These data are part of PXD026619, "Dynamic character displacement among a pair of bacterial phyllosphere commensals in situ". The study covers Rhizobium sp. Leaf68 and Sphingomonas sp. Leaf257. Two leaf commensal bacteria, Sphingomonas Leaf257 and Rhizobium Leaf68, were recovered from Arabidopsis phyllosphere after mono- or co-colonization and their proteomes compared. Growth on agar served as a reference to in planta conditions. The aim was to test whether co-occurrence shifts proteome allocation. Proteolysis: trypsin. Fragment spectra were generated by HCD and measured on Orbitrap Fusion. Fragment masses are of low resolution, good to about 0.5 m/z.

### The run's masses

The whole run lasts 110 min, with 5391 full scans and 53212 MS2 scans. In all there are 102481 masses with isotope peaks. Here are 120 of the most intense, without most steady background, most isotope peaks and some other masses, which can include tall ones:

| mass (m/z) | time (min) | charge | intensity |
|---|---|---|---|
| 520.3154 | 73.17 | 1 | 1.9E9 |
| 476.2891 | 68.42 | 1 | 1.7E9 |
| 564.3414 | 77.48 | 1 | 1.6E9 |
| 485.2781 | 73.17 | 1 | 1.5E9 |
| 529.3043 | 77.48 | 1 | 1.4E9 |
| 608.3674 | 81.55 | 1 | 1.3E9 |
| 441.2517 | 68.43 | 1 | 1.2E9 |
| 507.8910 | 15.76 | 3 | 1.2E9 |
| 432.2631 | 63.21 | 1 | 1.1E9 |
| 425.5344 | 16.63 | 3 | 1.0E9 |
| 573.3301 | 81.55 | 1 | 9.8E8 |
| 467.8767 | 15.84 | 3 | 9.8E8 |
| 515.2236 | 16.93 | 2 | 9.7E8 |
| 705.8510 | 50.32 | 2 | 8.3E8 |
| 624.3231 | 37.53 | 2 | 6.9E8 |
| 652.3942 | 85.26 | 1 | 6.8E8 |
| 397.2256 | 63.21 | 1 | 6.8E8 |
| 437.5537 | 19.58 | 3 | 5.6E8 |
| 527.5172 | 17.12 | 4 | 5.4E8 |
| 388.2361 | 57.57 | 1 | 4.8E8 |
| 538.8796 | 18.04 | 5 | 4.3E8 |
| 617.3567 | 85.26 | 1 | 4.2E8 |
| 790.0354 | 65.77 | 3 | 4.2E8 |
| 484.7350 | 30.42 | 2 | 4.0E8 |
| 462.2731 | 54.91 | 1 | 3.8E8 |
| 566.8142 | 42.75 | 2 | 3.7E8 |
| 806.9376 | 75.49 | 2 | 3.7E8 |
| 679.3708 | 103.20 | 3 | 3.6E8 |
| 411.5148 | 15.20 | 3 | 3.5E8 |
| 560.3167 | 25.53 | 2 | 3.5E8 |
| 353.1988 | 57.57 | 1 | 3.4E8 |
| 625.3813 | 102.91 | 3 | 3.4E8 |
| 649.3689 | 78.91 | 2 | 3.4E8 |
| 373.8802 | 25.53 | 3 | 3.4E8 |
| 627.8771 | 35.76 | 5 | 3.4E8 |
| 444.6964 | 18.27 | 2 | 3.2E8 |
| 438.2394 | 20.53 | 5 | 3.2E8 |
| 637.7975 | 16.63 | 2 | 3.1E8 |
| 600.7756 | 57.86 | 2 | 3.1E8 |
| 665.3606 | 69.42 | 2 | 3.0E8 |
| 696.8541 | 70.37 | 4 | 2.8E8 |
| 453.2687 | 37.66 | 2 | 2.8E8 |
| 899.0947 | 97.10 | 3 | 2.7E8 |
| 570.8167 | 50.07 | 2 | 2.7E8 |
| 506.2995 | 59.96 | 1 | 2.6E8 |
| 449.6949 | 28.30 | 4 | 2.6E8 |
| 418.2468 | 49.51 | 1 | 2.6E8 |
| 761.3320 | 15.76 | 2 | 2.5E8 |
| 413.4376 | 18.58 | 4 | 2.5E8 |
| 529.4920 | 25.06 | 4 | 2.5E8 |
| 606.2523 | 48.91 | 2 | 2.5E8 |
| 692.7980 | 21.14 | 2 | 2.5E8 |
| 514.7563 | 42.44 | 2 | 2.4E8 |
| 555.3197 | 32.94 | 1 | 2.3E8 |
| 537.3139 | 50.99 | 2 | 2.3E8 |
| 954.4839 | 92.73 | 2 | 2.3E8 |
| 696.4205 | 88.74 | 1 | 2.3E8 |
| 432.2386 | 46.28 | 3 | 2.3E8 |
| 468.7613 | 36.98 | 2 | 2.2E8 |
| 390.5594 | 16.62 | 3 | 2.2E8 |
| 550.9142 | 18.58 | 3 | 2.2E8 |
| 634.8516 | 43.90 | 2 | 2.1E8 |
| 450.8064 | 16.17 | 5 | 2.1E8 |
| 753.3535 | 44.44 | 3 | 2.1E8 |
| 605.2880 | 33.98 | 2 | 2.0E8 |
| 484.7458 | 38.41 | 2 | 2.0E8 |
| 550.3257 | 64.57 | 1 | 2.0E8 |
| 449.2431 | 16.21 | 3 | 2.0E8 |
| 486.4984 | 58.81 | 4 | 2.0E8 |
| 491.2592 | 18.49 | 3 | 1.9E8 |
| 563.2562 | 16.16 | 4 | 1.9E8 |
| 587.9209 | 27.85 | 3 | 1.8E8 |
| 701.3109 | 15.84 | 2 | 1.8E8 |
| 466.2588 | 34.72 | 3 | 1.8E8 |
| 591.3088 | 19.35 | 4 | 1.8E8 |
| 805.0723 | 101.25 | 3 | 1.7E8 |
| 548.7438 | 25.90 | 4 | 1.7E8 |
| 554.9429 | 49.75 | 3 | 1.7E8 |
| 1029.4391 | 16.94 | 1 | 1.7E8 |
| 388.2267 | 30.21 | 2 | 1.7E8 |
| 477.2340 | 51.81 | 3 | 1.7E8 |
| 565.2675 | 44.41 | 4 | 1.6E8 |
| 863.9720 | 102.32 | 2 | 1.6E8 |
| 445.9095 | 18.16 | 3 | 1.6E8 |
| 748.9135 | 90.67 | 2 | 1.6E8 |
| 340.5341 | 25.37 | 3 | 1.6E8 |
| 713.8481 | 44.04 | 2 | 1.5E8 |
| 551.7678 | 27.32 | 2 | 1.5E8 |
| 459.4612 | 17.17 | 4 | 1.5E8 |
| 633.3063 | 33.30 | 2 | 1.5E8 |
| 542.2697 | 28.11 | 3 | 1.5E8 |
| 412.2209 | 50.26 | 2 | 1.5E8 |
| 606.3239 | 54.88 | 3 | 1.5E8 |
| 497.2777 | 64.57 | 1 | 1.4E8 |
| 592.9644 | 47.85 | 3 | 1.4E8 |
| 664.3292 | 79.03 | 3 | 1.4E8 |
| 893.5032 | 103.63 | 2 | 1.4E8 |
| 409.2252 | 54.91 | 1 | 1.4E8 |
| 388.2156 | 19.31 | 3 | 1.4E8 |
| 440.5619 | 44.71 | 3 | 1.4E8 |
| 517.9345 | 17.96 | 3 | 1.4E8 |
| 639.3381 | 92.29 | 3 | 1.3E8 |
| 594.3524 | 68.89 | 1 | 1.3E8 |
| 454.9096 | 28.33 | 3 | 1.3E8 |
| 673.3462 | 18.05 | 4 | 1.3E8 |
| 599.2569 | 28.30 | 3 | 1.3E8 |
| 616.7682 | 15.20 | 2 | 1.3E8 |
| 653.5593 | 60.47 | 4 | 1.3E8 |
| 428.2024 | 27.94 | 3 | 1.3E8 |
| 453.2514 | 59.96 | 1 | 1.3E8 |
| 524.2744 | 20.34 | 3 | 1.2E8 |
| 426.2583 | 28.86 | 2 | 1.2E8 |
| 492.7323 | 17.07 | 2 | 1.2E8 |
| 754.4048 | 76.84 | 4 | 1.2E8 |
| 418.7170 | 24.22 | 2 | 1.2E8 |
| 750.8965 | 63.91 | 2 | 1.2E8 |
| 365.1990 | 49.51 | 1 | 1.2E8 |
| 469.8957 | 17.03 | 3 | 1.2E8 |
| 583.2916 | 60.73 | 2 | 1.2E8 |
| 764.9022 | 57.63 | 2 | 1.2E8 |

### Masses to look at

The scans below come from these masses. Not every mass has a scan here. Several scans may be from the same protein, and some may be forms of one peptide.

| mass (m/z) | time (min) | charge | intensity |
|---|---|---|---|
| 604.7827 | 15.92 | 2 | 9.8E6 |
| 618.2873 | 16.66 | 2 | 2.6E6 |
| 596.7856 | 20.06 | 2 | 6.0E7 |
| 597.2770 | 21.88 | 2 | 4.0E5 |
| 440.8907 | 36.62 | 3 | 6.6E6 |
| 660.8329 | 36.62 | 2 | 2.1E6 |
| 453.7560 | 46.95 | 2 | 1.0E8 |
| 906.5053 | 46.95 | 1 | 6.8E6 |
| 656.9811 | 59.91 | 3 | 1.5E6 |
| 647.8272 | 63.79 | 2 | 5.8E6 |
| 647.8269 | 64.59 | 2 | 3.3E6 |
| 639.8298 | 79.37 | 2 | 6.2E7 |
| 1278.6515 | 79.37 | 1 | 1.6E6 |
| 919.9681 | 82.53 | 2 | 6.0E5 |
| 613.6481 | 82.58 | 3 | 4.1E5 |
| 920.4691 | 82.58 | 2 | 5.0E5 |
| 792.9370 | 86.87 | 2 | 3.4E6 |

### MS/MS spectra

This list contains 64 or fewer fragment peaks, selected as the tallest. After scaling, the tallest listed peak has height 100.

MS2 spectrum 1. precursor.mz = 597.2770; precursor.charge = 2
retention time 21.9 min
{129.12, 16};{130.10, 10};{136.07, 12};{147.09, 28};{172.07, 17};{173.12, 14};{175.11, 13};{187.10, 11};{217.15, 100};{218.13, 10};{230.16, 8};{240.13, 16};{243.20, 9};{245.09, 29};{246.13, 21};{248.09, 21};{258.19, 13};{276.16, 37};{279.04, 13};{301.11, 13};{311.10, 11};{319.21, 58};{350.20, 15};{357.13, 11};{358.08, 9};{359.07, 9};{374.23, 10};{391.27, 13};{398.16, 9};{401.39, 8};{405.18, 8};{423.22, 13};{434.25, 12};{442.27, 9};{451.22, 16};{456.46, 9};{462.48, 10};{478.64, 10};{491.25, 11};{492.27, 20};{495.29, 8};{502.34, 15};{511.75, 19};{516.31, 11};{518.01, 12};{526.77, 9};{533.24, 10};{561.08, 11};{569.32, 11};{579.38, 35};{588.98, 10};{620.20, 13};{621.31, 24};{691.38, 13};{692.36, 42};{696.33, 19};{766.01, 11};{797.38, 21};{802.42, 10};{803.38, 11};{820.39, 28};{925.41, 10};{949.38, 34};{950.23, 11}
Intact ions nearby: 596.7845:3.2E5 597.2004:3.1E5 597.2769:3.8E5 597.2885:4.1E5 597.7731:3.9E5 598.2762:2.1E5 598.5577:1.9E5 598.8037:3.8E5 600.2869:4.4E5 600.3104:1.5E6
Matched peaks:
175.11 → y1 +R
276.16 → y2 +T
391.27 → y3 +N(+0.98)
492.27 → y4 +T
621.31 → y5 +E
692.36 → y6 +A
820.39 → y7 +Q
949.38 → y8 +E
245.09 → b2 +ML
374.23 → b3 +E
502.34 → b4 +Q
803.38 → b7 +AET
258.19 → y2-H2O
802.42 → y7-H2O
217.15 → a2
950.23 → y8 isotope
Possible sequences:
1) MLEQAETN(+0.98)TR | 98%
From: Phasin family protein (N4G62_15075, A0ABU5LTT7, Sphingomonas sanguinis)

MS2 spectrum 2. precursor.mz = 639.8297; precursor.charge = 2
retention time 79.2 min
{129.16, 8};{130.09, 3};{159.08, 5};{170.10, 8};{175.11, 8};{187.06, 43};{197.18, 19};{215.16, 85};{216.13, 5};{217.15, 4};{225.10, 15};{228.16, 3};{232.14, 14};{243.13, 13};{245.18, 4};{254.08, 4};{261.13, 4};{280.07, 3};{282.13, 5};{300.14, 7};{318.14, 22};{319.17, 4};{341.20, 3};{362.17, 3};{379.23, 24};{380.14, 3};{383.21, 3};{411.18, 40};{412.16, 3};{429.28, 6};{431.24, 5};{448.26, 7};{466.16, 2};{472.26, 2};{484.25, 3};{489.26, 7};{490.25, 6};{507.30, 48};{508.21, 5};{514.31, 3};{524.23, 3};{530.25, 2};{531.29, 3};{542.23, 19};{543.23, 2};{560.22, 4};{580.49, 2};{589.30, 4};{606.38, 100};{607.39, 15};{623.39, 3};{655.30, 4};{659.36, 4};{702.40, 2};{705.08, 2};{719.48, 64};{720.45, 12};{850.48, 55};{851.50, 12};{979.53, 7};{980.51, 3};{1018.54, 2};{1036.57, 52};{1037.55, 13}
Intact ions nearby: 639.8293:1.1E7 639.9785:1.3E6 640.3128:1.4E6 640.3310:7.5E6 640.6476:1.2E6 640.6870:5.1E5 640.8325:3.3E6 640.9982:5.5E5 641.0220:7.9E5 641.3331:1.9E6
Matched peaks:
175.11 → y1 +R
232.14 → y2 +G
379.23 → y3 +F
507.30 → y4 +Q
606.38 → y5 +V
719.48 → y6 +I
850.48 → y7 +M
979.53 → y8 +E
1036.57 → y9 +G
243.13 → b2 +EI
300.14 → b3 +G
429.28 → b4 +E
560.22 → b5 +M
362.17 → y3-NH3
489.26 → y4-H2O
589.30 → y5-NH3
702.40 → y6-NH3
1018.54 → y9-H2O
225.10 → b2-H2O
282.13 → b3-H2O
411.18 → b4-H2O
542.23 → b5-H2O
655.30 → b6-H2O
215.16 → a2
380.14 → y3 isotope
508.21 → y4 isotope
543.23 → b5-H2O isotope
607.39 → y5 isotope
720.45 → y6 isotope
851.50 → y7 isotope
980.51 → y8 isotope
1037.55 → y9 isotope
Possible sequences:
1) EIGEMIVQFGR | 99%
From: Phasin family protein (N4G62_15075, A0ABU5LTT7, Sphingomonas sanguinis)

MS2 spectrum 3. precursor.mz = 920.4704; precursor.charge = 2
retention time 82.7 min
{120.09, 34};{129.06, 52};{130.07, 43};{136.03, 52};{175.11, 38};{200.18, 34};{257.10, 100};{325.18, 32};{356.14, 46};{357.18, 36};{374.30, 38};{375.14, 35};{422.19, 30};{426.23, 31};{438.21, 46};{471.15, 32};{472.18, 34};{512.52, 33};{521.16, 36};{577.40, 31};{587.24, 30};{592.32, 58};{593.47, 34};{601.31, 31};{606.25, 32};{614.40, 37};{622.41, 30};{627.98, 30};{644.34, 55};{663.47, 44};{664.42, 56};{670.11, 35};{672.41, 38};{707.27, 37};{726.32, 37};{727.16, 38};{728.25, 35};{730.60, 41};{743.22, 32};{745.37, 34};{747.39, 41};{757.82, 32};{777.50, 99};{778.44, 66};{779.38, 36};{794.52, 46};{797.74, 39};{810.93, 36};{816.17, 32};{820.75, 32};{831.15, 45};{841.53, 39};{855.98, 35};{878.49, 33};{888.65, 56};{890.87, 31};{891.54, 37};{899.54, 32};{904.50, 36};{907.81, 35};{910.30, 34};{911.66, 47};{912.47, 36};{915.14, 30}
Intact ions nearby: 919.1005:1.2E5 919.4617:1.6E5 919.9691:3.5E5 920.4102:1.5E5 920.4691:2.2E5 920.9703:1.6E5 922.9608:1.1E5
Matched peaks:
374.30 → y3 +QVK
521.16 → y4 +F
592.32 → y5 +A
663.47 → y6 +A
777.50 → y8 +GG
855.98 → y16 2+
891.54 → y17 2+ +A
129.06 → b2 +GA
257.10 → b3 +Q
356.14 → b4 +V
471.15 → b5 +D
120.09 → immonium F
136.03 → immonium Y
Possible sequences:
1) GAQVDYVESLGGAAFQVK selected as M+1 | 99%
From: Heme biosynthesis protein HemY (SB4_17830, A0A147IJK3, Sphingomonas sanguinis)

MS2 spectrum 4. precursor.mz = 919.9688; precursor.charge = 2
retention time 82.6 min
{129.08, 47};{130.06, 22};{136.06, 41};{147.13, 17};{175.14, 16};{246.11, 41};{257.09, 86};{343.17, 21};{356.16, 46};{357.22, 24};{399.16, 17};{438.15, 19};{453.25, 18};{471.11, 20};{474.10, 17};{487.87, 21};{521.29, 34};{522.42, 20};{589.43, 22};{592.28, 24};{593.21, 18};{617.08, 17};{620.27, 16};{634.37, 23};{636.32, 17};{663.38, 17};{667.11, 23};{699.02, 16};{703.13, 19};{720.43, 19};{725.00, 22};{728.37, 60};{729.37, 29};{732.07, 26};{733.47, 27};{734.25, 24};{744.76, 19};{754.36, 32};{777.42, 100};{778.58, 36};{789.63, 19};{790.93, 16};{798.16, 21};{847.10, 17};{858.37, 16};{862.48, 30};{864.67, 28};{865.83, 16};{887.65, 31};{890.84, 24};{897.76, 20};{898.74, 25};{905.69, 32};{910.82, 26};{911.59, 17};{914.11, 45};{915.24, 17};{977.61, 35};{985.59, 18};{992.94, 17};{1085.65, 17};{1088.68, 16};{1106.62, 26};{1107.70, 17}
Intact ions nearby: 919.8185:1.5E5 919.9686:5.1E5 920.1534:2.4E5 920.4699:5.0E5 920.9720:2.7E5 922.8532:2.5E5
Matched peaks:
147.13 → y1 +K
246.11 → y2 +V
521.29 → y4 +FQ
592.28 → y5 +A
663.38 → y6 +A
720.43 → y7 +G
777.42 → y8 +G
977.61 → y10 +SL
1106.62 → y11 +E
129.08 → b2 +GA
257.09 → b3 +Q
356.16 → b4 +V
471.11 → b5 +D
634.37 → b6 +Y
733.47 → b7 +V
862.48 → b8 +E
453.25 → b5-H2O
910.82 → precursor-H2O 2+
136.06 → immonium Y
778.58 → y8 isotope
1107.70 → y11 isotope
Possible sequences:
1) GAQVDYVESLGGAAFQVK | 99%
From: Heme biosynthesis protein HemY (SB4_17830, A0A147IJK3, Sphingomonas sanguinis)

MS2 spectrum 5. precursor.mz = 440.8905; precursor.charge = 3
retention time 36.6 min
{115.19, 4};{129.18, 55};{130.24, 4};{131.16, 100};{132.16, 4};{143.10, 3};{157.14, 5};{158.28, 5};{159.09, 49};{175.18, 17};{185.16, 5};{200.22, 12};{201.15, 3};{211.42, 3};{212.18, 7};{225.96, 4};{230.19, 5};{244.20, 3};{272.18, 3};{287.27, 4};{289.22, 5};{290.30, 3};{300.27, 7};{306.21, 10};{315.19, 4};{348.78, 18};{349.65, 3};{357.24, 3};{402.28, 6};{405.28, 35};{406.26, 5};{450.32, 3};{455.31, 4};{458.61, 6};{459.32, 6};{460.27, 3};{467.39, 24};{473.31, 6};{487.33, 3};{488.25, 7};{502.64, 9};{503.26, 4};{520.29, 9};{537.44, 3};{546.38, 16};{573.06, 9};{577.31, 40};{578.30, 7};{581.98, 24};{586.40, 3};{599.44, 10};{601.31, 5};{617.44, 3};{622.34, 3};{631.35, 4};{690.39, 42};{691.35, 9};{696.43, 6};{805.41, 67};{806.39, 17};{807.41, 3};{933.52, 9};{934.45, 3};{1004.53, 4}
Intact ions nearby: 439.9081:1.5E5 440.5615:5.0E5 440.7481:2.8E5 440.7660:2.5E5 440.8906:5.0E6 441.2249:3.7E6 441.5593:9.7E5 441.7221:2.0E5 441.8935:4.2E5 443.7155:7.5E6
Matched peaks:
175.18 → y1 +R
306.21 → y2 +M
405.28 → y3 +V
520.29 → y4 +D
577.31 → y5 +G
690.39 → y6 +L
805.41 → y7 +D
933.52 → y8 +K
467.39 → y8 2+
1004.53 → y9 +A
502.64 → y9 2+
546.38 → y10 2+ +S
581.98 → y11 2+ +A
617.44 → y12 2+ +A
159.09 → b2 +SA
230.19 → b3 +A
631.35 → b7
157.14 → y1-H2O
573.06 → y11-H2O 2+
212.18 → b3-H2O
131.16 → a2
406.26 → y3 isotope
578.30 → y5 isotope
691.35 → y6 isotope
806.39 → y7 isotope
934.45 → y8 isotope
Possible sequences:
1) SAASAKDLGDVMR | 99%
From: Phasin family protein (N4G62_15075, A0ABU5LTT7, Sphingomonas sanguinis)

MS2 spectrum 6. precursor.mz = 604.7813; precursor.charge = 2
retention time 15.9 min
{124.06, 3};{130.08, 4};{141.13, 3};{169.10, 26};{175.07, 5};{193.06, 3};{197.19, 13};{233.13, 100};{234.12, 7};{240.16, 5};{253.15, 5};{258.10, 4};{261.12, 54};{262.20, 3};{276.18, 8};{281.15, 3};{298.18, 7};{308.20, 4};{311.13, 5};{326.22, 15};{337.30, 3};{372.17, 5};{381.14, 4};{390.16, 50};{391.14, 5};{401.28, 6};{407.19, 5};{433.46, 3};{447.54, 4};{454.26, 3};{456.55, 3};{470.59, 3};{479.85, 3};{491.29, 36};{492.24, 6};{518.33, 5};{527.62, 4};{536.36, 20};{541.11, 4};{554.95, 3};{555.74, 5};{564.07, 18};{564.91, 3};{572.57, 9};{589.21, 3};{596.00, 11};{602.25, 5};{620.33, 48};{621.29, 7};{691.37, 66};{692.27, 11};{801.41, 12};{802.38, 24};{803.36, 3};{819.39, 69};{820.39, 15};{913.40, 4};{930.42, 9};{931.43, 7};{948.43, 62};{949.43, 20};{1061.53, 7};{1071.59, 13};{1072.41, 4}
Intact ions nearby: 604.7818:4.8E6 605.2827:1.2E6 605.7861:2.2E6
Matched peaks:
175.07 → y1 +R
276.18 → y2 +T
491.29 → y4 +TN
620.33 → y5 +E
691.37 → y6 +A
819.39 → y7 +Q
948.43 → y8 +E
1061.53 → y9 +L
261.12 → b2 +M(+15.99)L
518.33 → b4 +EQ
589.21 → b5 +A
258.10 → y2-H2O
602.25 → y5-H2O
930.42 → y8-H2O
233.13 → a2
390.16 → b3 or y3
801.41 → y7-H2O or b7-H2O
802.38 → b7-NH3 or y7-NH3
596.00 → precursor-H2O 2+
492.24 → y4 isotope
621.29 → y5 isotope
692.27 → y6 isotope
820.39 → y7 isotope
949.43 → y8 isotope
Possible sequences:
1) M(+15.99)LEQAETNTR | 99%
From: Phasin family protein (N4G62_15075, A0ABU5LTT7, Sphingomonas sanguinis)

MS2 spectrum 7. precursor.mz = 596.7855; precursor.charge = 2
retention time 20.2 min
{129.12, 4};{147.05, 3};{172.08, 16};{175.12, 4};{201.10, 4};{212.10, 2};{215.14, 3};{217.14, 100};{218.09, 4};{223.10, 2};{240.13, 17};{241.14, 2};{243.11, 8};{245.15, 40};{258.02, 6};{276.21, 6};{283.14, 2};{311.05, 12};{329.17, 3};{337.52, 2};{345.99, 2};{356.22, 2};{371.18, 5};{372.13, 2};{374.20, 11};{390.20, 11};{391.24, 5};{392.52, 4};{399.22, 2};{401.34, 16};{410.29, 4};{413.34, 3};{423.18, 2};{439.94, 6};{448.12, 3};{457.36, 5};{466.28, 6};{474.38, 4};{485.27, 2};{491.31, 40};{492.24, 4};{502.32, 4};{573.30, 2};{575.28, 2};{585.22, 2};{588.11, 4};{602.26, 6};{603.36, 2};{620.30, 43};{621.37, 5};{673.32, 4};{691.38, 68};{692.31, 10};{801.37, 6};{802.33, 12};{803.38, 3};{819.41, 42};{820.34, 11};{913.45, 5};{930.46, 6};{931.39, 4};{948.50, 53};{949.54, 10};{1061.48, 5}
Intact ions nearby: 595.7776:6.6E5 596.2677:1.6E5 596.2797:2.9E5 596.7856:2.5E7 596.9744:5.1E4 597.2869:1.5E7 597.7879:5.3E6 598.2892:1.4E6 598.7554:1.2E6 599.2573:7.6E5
Compared with scan 1, the neutral mass is about 0.98 Da lighter. The peaks in common include scan 1's b2, b3, b4, b7, y1 and y2.
Matched peaks:
175.12 → y1 +R
276.21 → y2 +T
390.20 → y3 +N
491.31 → y4 +T
620.30 → y5 +E
311.05 → y5 2+
691.38 → y6 +A
819.41 → y7 +Q
410.29 → y7 2+
948.50 → y8 +E
1061.48 → y9 +L
245.15 → b2 +ML
374.20 → b3 +E
502.32 → b4 +Q
573.30 → b5 +A
803.38 → b7 +ET
602.26 → y5-H2O
673.32 → y6-H2O
801.37 → y7-H2O
802.33 → y7-NH3
401.34 → y7-H2O 2+
930.46 → y8-H2O
356.22 → b3-H2O
485.27 → b4-NH3
217.14 → a2
492.24 → y4 isotope
621.37 → y5 isotope
692.31 → y6 isotope
820.34 → y7 isotope
949.54 → y8 isotope
Possible sequences:
1) MLEQAETNTR | 99%
From: Phasin family protein (N4G62_15075, A0ABU5LTT7, Sphingomonas sanguinis)

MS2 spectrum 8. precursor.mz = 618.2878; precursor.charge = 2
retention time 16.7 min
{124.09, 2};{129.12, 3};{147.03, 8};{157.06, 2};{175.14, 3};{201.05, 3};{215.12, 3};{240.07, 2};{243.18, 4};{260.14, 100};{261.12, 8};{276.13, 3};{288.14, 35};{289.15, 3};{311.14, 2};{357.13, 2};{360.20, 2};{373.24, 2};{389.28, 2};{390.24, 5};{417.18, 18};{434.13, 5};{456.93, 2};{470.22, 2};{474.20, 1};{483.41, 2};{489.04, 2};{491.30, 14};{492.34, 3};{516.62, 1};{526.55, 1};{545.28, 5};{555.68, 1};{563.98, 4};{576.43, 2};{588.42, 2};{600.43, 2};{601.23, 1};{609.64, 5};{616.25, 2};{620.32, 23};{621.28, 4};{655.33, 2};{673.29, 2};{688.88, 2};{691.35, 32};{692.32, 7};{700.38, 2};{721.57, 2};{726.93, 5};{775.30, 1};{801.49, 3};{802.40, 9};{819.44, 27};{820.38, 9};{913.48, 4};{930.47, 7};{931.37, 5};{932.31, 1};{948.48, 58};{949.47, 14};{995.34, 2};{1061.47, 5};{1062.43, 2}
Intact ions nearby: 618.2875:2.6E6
Compared with scan 7, this peptide measures about 43.00 Da heavier. Shared peaks include scan 7's y2, y3, y4, y5, y6, y7 and y8. Moved by the same mass: scan 7's b2 to 288.14, b3 to 417.18, b4 to 545.28, b5 to 616.25.
Matched peaks:
276.13 → y2 +TR
390.24 → y3 +N
491.30 → y4 +T
620.32 → y5 +E
691.35 → y6 +A
819.44 → y7 +Q
948.48 → y8 +E
288.14 → b2 +(+43.01)-ML
417.18 → b3 +E
545.28 → b4 +Q
616.25 → b5 +A
157.06 → y1-H2O
373.24 → y3-NH3
673.29 → y6-H2O
801.49 → y7-H2O
802.40 → y7-NH3
930.47 → y8-H2O
147.03 → a1
260.14 → a2
389.28 → a3
492.34 → y4 isotope
621.28 → y5 isotope
692.32 → y6 isotope
820.38 → y7 isotope
949.47 → y8 isotope
Possible sequences:
1) (+43.01)-MLEQAETNTR | 85%
From: Phasin family protein (N4G62_15075, A0ABU5LTT7, Sphingomonas sanguinis)

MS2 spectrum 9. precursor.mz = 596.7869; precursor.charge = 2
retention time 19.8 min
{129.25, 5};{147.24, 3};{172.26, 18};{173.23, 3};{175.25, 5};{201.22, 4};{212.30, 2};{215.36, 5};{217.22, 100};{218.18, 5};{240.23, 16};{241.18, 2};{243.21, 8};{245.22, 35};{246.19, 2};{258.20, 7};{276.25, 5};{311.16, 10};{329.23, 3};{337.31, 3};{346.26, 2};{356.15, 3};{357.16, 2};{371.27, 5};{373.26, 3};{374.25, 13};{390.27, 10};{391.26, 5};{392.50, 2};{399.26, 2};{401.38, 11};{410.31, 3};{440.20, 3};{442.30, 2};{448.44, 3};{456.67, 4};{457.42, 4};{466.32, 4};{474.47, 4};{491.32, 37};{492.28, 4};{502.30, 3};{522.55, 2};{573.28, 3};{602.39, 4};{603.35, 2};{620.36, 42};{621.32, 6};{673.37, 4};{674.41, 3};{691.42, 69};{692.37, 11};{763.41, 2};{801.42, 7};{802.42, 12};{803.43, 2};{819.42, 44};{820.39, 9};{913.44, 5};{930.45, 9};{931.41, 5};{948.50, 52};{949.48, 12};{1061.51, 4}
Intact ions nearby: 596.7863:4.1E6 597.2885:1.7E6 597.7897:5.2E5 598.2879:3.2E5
Same precursor as scan 7 and at about the same time. Recurring here: that scan's y3, y4, y5, y6, y7, y7 2+, y8 and y9.
Matched peaks:
175.25 → y1 +R
276.25 → y2 +T
390.27 → y3 +N
491.32 → y4 +T
620.36 → y5 +E
691.42 → y6 +A
819.42 → y7 +Q
410.31 → y7 2+
948.50 → y8 +E
1061.51 → y9 +L
245.22 → b2 +ML
374.25 → b3 +E
502.30 → b4 +Q
573.28 → b5 +A
803.43 → b7 +ET
258.20 → y2-H2O
373.26 → y3-NH3
602.39 → y5-H2O
673.37 → y6-H2O
801.42 → y7-H2O
802.42 → y7-NH3
401.38 → y7-H2O 2+
930.45 → y8-H2O
356.15 → b3-H2O
217.22 → a2
492.28 → y4 isotope
621.32 → y5 isotope
692.37 → y6 isotope
820.39 → y7 isotope
949.48 → y8 isotope
Possible sequences:
1) MLEQAETNTR | 99%
From: Phasin family protein (N4G62_15075, A0ABU5LTT7, Sphingomonas sanguinis)

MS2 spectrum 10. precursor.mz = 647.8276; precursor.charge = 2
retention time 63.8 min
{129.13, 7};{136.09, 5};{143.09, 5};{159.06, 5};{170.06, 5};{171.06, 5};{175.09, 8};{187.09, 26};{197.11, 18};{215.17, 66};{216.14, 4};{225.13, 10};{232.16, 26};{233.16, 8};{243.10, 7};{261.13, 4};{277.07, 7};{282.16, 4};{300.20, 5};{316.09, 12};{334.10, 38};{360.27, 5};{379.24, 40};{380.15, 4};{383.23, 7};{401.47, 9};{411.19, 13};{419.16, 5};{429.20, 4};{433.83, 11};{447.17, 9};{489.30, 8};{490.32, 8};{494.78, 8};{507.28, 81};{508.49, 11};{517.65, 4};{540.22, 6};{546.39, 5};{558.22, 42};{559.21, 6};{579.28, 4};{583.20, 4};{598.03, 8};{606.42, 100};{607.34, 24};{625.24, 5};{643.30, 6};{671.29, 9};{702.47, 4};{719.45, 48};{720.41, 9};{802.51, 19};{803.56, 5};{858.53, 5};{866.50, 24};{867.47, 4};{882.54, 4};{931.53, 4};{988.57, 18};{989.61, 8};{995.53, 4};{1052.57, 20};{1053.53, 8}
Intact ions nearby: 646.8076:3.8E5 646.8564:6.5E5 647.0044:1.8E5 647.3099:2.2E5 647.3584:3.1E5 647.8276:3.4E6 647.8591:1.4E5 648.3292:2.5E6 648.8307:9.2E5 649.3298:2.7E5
Against scan 2, the neutral mass is about 16.00 Da heavier. The peaks in common include that scan's b3, b4, y1, y2, y3, y4, y5 and y6. Moved by the same mass: that scan's y7 to 866.50, y8 to 995.53, y9 to 1052.57.
Matched peaks:
175.09 → y1 +R
232.16 → y2 +G
379.24 → y3 +F
507.28 → y4 +Q
606.42 → y5 +V
719.45 → y6 +I
360.27 → y6 2+
866.50 → y7 +M(+15.99)
433.83 → y7 2+
995.53 → y8 +E
1052.57 → y9 +G
243.10 → b2 +EI
300.20 → b3 +G
429.20 → b4 +E
489.30 → y4-H2O
702.47 → y6-NH3
225.13 → b2-H2O
282.16 → b3-H2O
411.19 → b4-H2O
558.22 → b5-H2O
671.29 → b6-H2O
215.17 → a2
380.15 → y3 isotope
559.21 → b5-H2O isotope
607.34 → y5 isotope
720.41 → y6 isotope
867.47 → y7 isotope
1053.53 → y9 isotope
Possible sequences:
1) EIGEM(+15.99)IVQFGR | 99%
From: Phasin family protein (N4G62_15075, A0ABU5LTT7, Sphingomonas sanguinis)

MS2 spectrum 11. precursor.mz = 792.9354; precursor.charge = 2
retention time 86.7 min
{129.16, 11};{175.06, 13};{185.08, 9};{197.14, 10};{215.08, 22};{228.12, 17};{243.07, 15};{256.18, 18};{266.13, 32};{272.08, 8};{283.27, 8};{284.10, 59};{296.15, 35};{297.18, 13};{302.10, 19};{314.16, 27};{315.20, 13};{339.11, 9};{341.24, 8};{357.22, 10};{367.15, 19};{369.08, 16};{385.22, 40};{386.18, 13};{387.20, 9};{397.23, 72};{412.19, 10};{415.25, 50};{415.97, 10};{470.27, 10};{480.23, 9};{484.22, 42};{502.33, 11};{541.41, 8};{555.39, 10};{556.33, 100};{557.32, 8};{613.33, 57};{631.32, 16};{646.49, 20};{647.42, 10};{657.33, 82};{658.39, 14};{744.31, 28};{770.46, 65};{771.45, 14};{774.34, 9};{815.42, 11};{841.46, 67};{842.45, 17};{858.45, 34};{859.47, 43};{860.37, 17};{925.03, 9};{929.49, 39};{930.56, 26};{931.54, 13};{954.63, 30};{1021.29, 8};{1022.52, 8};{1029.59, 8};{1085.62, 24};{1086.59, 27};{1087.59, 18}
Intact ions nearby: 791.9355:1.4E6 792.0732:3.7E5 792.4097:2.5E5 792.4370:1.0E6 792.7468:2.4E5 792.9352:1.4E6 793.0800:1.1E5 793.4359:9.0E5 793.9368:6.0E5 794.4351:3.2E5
Matched peaks:
175.06 → y1 +R
556.33 → y6
657.33 → y7 +T
770.46 → y8 +L
841.46 → y9 +A
954.63 → y10 +I
215.08 → b2 +(+42.01)-AT
302.10 → b3 +S
415.25 → b4 +I
502.33 → b5 +S
631.32 → b6 +E
744.31 → b7 +I
815.42 → b8 +A
1029.59 → b10 +LT
228.12 → y2-H2O
197.14 → b2-H2O
284.10 → b3-H2O
397.23 → b4-H2O
484.22 → b5-H2O
613.33 → b6-H2O
557.32 → y6 isotope
658.39 → y7 isotope
771.45 → y8 isotope
842.45 → y9 isotope
Possible sequences:
1) (+42.01)-ATSISEIALTPAAAAR | 99%
From: Heme biosynthesis protein HemY (SB4_17830, A0A147IJK3, Sphingomonas sanguinis)

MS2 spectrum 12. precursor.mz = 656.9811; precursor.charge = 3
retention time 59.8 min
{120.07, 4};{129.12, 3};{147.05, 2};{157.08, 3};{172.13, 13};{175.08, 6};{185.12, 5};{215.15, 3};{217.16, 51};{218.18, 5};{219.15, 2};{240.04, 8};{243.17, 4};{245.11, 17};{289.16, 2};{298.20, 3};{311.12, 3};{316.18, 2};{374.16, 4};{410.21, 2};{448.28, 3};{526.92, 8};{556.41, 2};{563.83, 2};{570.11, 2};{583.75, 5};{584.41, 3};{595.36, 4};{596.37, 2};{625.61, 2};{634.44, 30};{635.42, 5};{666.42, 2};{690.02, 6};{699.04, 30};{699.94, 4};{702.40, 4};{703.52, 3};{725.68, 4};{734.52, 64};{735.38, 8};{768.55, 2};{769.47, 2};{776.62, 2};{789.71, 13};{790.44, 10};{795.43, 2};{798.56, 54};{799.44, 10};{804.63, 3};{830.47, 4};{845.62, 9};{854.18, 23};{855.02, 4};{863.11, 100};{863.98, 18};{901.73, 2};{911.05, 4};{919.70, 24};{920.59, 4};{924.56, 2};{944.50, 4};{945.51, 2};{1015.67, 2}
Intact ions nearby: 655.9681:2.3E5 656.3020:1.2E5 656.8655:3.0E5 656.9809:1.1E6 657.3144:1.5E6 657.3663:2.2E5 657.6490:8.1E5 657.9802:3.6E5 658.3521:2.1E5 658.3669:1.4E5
Compared with scan 9, this peptide measures about 776.36 Da heavier. The peaks in common include that scan's b2, b3 and y1. Moved by the same mass, divided by the ion's charge: that scan's y7 2+ to 798.56 (y14 2+ here).
Matched peaks:
175.08 → y1 +R
448.28 → y4 +AAM
595.36 → y5 +F
666.42 → y6 +A
795.43 → y7 +E
526.92 → y9 2+ +TR
583.75 → y10 2+ +N
634.44 → y11 2+ +T
699.04 → y12 2+ +E
734.52 → y13 2+ +A
798.56 → y14 2+ +Q
863.11 → y15 2+ +E
919.70 → y16 2+ +L
245.11 → b2 +ML
374.16 → b3 +E
702.40 → b6 +QAE
157.08 → y1-H2O
854.18 → y15-H2O 2+
217.16 → a2
789.71 → y14-H2O 2+ or y14-NH3 2+
120.07 → immonium F
596.37 → y5 isotope
Possible sequences:
1) MLEQAETNTREAFAAMR | 99%
From: Phasin family protein (N4G62_15075, A0ABU5LTT7, Sphingomonas sanguinis)

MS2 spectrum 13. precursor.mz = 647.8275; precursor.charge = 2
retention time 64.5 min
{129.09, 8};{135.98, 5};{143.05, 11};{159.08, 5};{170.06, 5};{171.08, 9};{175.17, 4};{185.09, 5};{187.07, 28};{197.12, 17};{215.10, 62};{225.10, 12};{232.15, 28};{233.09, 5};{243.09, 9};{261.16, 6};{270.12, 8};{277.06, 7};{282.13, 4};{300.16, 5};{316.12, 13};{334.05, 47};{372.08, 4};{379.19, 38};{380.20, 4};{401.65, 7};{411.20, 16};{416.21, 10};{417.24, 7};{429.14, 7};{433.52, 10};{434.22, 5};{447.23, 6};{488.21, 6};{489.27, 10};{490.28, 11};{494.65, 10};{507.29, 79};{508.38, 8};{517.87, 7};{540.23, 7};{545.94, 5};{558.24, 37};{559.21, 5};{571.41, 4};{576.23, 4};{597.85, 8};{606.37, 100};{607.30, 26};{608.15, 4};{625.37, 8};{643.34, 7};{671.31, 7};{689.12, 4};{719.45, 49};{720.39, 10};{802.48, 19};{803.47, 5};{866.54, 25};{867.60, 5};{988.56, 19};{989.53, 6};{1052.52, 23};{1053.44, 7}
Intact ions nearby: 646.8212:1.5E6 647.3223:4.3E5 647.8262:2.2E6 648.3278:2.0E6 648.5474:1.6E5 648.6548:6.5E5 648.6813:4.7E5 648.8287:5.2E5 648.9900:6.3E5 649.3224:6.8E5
The same precursor as scan 10. The peaks in common include that scan's y1, y2, y3, y4, y5, y6, y7 and y9.
Matched peaks:
175.17 → y1 +R
232.15 → y2 +G
379.19 → y3 +F
507.29 → y4 +Q
606.37 → y5 +V
719.45 → y6 +I
866.54 → y7 +M(+15.99)
1052.52 → y9 +GE
243.09 → b2 +EI
300.16 → b3 +G
429.14 → b4 +E
576.23 → b5 +M(+15.99)
489.27 → y4-H2O
490.28 → y4-NH3
225.10 → b2-H2O
282.13 → b3-H2O
411.20 → b4-H2O
558.24 → b5-H2O
671.31 → b6-H2O
215.10 → a2
380.20 → y3 isotope
508.38 → y4 isotope
559.21 → b5-H2O isotope
607.30 → y5 isotope
720.39 → y6 isotope
867.60 → y7 isotope
1053.44 → y9 isotope
Possible sequences:
1) EIGEM(+15.99)IVQFGR | 99%
From: Phasin family protein (N4G62_15075, A0ABU5LTT7, Sphingomonas sanguinis)

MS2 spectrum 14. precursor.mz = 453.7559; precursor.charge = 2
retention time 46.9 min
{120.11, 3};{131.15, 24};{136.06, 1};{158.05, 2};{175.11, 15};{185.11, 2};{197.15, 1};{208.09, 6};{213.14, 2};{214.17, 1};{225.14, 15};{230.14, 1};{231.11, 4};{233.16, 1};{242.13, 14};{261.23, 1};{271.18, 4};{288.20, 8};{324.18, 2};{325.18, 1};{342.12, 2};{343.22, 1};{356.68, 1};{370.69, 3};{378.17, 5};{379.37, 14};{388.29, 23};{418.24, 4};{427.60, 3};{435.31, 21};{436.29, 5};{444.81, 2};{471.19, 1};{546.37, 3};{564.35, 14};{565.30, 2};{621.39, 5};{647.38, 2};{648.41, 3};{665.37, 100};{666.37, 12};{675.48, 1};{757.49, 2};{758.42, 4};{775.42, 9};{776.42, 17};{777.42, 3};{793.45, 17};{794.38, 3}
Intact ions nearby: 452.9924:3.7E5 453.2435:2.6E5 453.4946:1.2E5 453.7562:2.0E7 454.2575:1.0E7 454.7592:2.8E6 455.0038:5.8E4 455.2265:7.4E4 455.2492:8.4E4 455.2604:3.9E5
Matched peaks:
175.11 → y1 +R
288.20 → y2 +L
435.31 → y3 +F
564.35 → y4 +E
665.37 → y5 +T
793.45 → y6 +Q
242.13 → b2 +IQ
158.05 → y1-NH3
271.18 → y2-NH3
418.24 → y3-NH3
546.37 → y4-H2O
647.38 → y5-H2O
648.41 → y5-NH3
324.18 → y5-H2O 2+
775.42 → y6-H2O
776.42 → y6-NH3
388.29 → y6-H2O 2+
225.14 → b2-NH3
120.11 → immonium F
436.29 → y3 isotope
565.30 → y4 isotope
666.37 → y5 isotope
777.42 → y6-NH3 isotope
794.38 → y6 isotope
Possible sequences:
1) IQTEFLR | 99%
From: Phasin family protein (N4G62_15075, A0ABU5LTT7, Sphingomonas sanguinis)

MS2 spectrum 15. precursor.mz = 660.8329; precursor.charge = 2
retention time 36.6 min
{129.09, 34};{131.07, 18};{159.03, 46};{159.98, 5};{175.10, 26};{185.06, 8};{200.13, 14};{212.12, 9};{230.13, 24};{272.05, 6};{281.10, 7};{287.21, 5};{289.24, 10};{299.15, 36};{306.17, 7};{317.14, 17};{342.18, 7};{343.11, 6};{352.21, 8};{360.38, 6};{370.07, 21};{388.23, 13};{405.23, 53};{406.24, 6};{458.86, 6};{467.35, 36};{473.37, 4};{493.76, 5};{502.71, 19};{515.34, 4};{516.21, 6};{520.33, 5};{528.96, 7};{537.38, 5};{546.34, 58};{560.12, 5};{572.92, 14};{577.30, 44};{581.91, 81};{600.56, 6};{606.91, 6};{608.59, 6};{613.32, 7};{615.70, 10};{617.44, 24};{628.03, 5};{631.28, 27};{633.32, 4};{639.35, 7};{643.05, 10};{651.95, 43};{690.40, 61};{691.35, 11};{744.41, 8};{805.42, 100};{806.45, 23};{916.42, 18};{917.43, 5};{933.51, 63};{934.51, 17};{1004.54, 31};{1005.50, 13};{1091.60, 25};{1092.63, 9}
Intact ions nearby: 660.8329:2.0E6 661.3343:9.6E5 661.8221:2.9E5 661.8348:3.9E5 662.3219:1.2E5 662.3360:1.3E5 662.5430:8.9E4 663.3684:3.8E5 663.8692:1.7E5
Same neutral mass as scan 5, at another charge and at about the same time. Recurring here: that scan's y7, y8, y8 2+, y9, y9 2+, y10 2+, y11 2+ and y12 2+.
Matched peaks:
175.10 → y1 +R
306.17 → y2 +M
405.23 → y3 +V
520.33 → y4 +D
577.30 → y5 +G
690.40 → y6 +L
805.42 → y7 +D
933.51 → y8 +K
467.35 → y8 2+
1004.54 → y9 +A
502.71 → y9 2+
1091.60 → y10 +S
546.34 → y10 2+
581.91 → y11 2+ +A
617.44 → y12 2+ +A
159.03 → b2 +SA
230.13 → b3 +A
317.14 → b4 +S
388.23 → b5 +A
516.21 → b6 +K
631.28 → b7 +D
744.41 → b8 +L
916.42 → b10 +GD
493.76 → y9-H2O 2+
537.38 → y10-H2O 2+
572.92 → y11-H2O 2+
212.12 → b3-H2O
299.15 → b4-H2O
370.07 → b5-H2O
613.32 → b7-H2O
131.07 → a2
289.24 → a4 or y2-NH3
651.95 → precursor-H2O 2+
406.24 → y3 isotope
691.35 → y6 isotope
806.45 → y7 isotope
917.43 → b10 isotope
934.51 → y8 isotope
1005.50 → y9 isotope
1092.63 → y10 isotope
Possible sequences:
1) SAASAKDLGDVMR | 99%
From: Phasin family protein (N4G62_15075, A0ABU5LTT7, Sphingomonas sanguinis)

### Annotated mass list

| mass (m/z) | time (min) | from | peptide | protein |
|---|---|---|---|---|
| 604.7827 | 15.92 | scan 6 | M(+15.99)LEQAETNTR | Phasin family protein (A0ABU5LTT7) |
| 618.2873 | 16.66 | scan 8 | (+43.01)-MLEQAETNTR | Phasin family protein (A0ABU5LTT7) |
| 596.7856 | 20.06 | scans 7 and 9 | MLEQAETNTR | Phasin family protein (A0ABU5LTT7) |
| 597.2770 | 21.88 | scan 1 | MLEQAETN(+0.98)TR | Phasin family protein (A0ABU5LTT7) |
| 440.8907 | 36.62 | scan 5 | SAASAKDLGDVMR | Phasin family protein (A0ABU5LTT7) |
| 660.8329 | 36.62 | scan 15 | SAASAKDLGDVMR | Phasin family protein (A0ABU5LTT7) |
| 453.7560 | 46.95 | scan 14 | IQTEFLR | Phasin family protein (A0ABU5LTT7) |
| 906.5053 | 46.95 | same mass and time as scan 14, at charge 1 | IQTEFLR | Phasin family protein (A0ABU5LTT7) |
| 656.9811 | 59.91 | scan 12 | MLEQAETNTREAFAAMR | Phasin family protein (A0ABU5LTT7) |
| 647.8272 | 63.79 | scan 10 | EIGEM(+15.99)IVQFGR | Phasin family protein (A0ABU5LTT7) |
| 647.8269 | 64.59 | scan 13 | EIGEM(+15.99)IVQFGR | Phasin family protein (A0ABU5LTT7) |
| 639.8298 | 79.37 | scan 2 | EIGEMIVQFGR | Phasin family protein (A0ABU5LTT7) |
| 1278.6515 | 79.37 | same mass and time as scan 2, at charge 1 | EIGEMIVQFGR | Phasin family protein (A0ABU5LTT7) |
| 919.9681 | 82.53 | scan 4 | GAQVDYVESLGGAAFQVK | Heme biosynthesis protein HemY (A0A147IJK3) |
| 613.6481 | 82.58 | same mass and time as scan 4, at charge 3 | GAQVDYVESLGGAAFQVK | Heme biosynthesis protein HemY (A0A147IJK3) |
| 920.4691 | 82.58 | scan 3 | GAQVDYVESLGGAAFQVK selected as M+1 | Heme biosynthesis protein HemY (A0A147IJK3) |
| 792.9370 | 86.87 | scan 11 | (+42.01)-ATSISEIALTPAAAAR | Heme biosynthesis protein HemY (A0A147IJK3) |

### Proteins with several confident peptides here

- Scans 1, 2, 5, 6, 7, 8, 9, 10, 12, 13, 14 and 15: 5 peptides of Phasin family protein (N4G62_15075, A0ABU5LTT7, Sphingomonas sanguinis). These scans cover residues 35-71 and 83-93 of its 105 residues.
- Scans 3, 4 and 11: 2 peptides of Heme biosynthesis protein HemY (SB4_17830, A0A147IJK3, Sphingomonas sanguinis). These scans cover residues 2-17 and 79-96 of its 112 residues.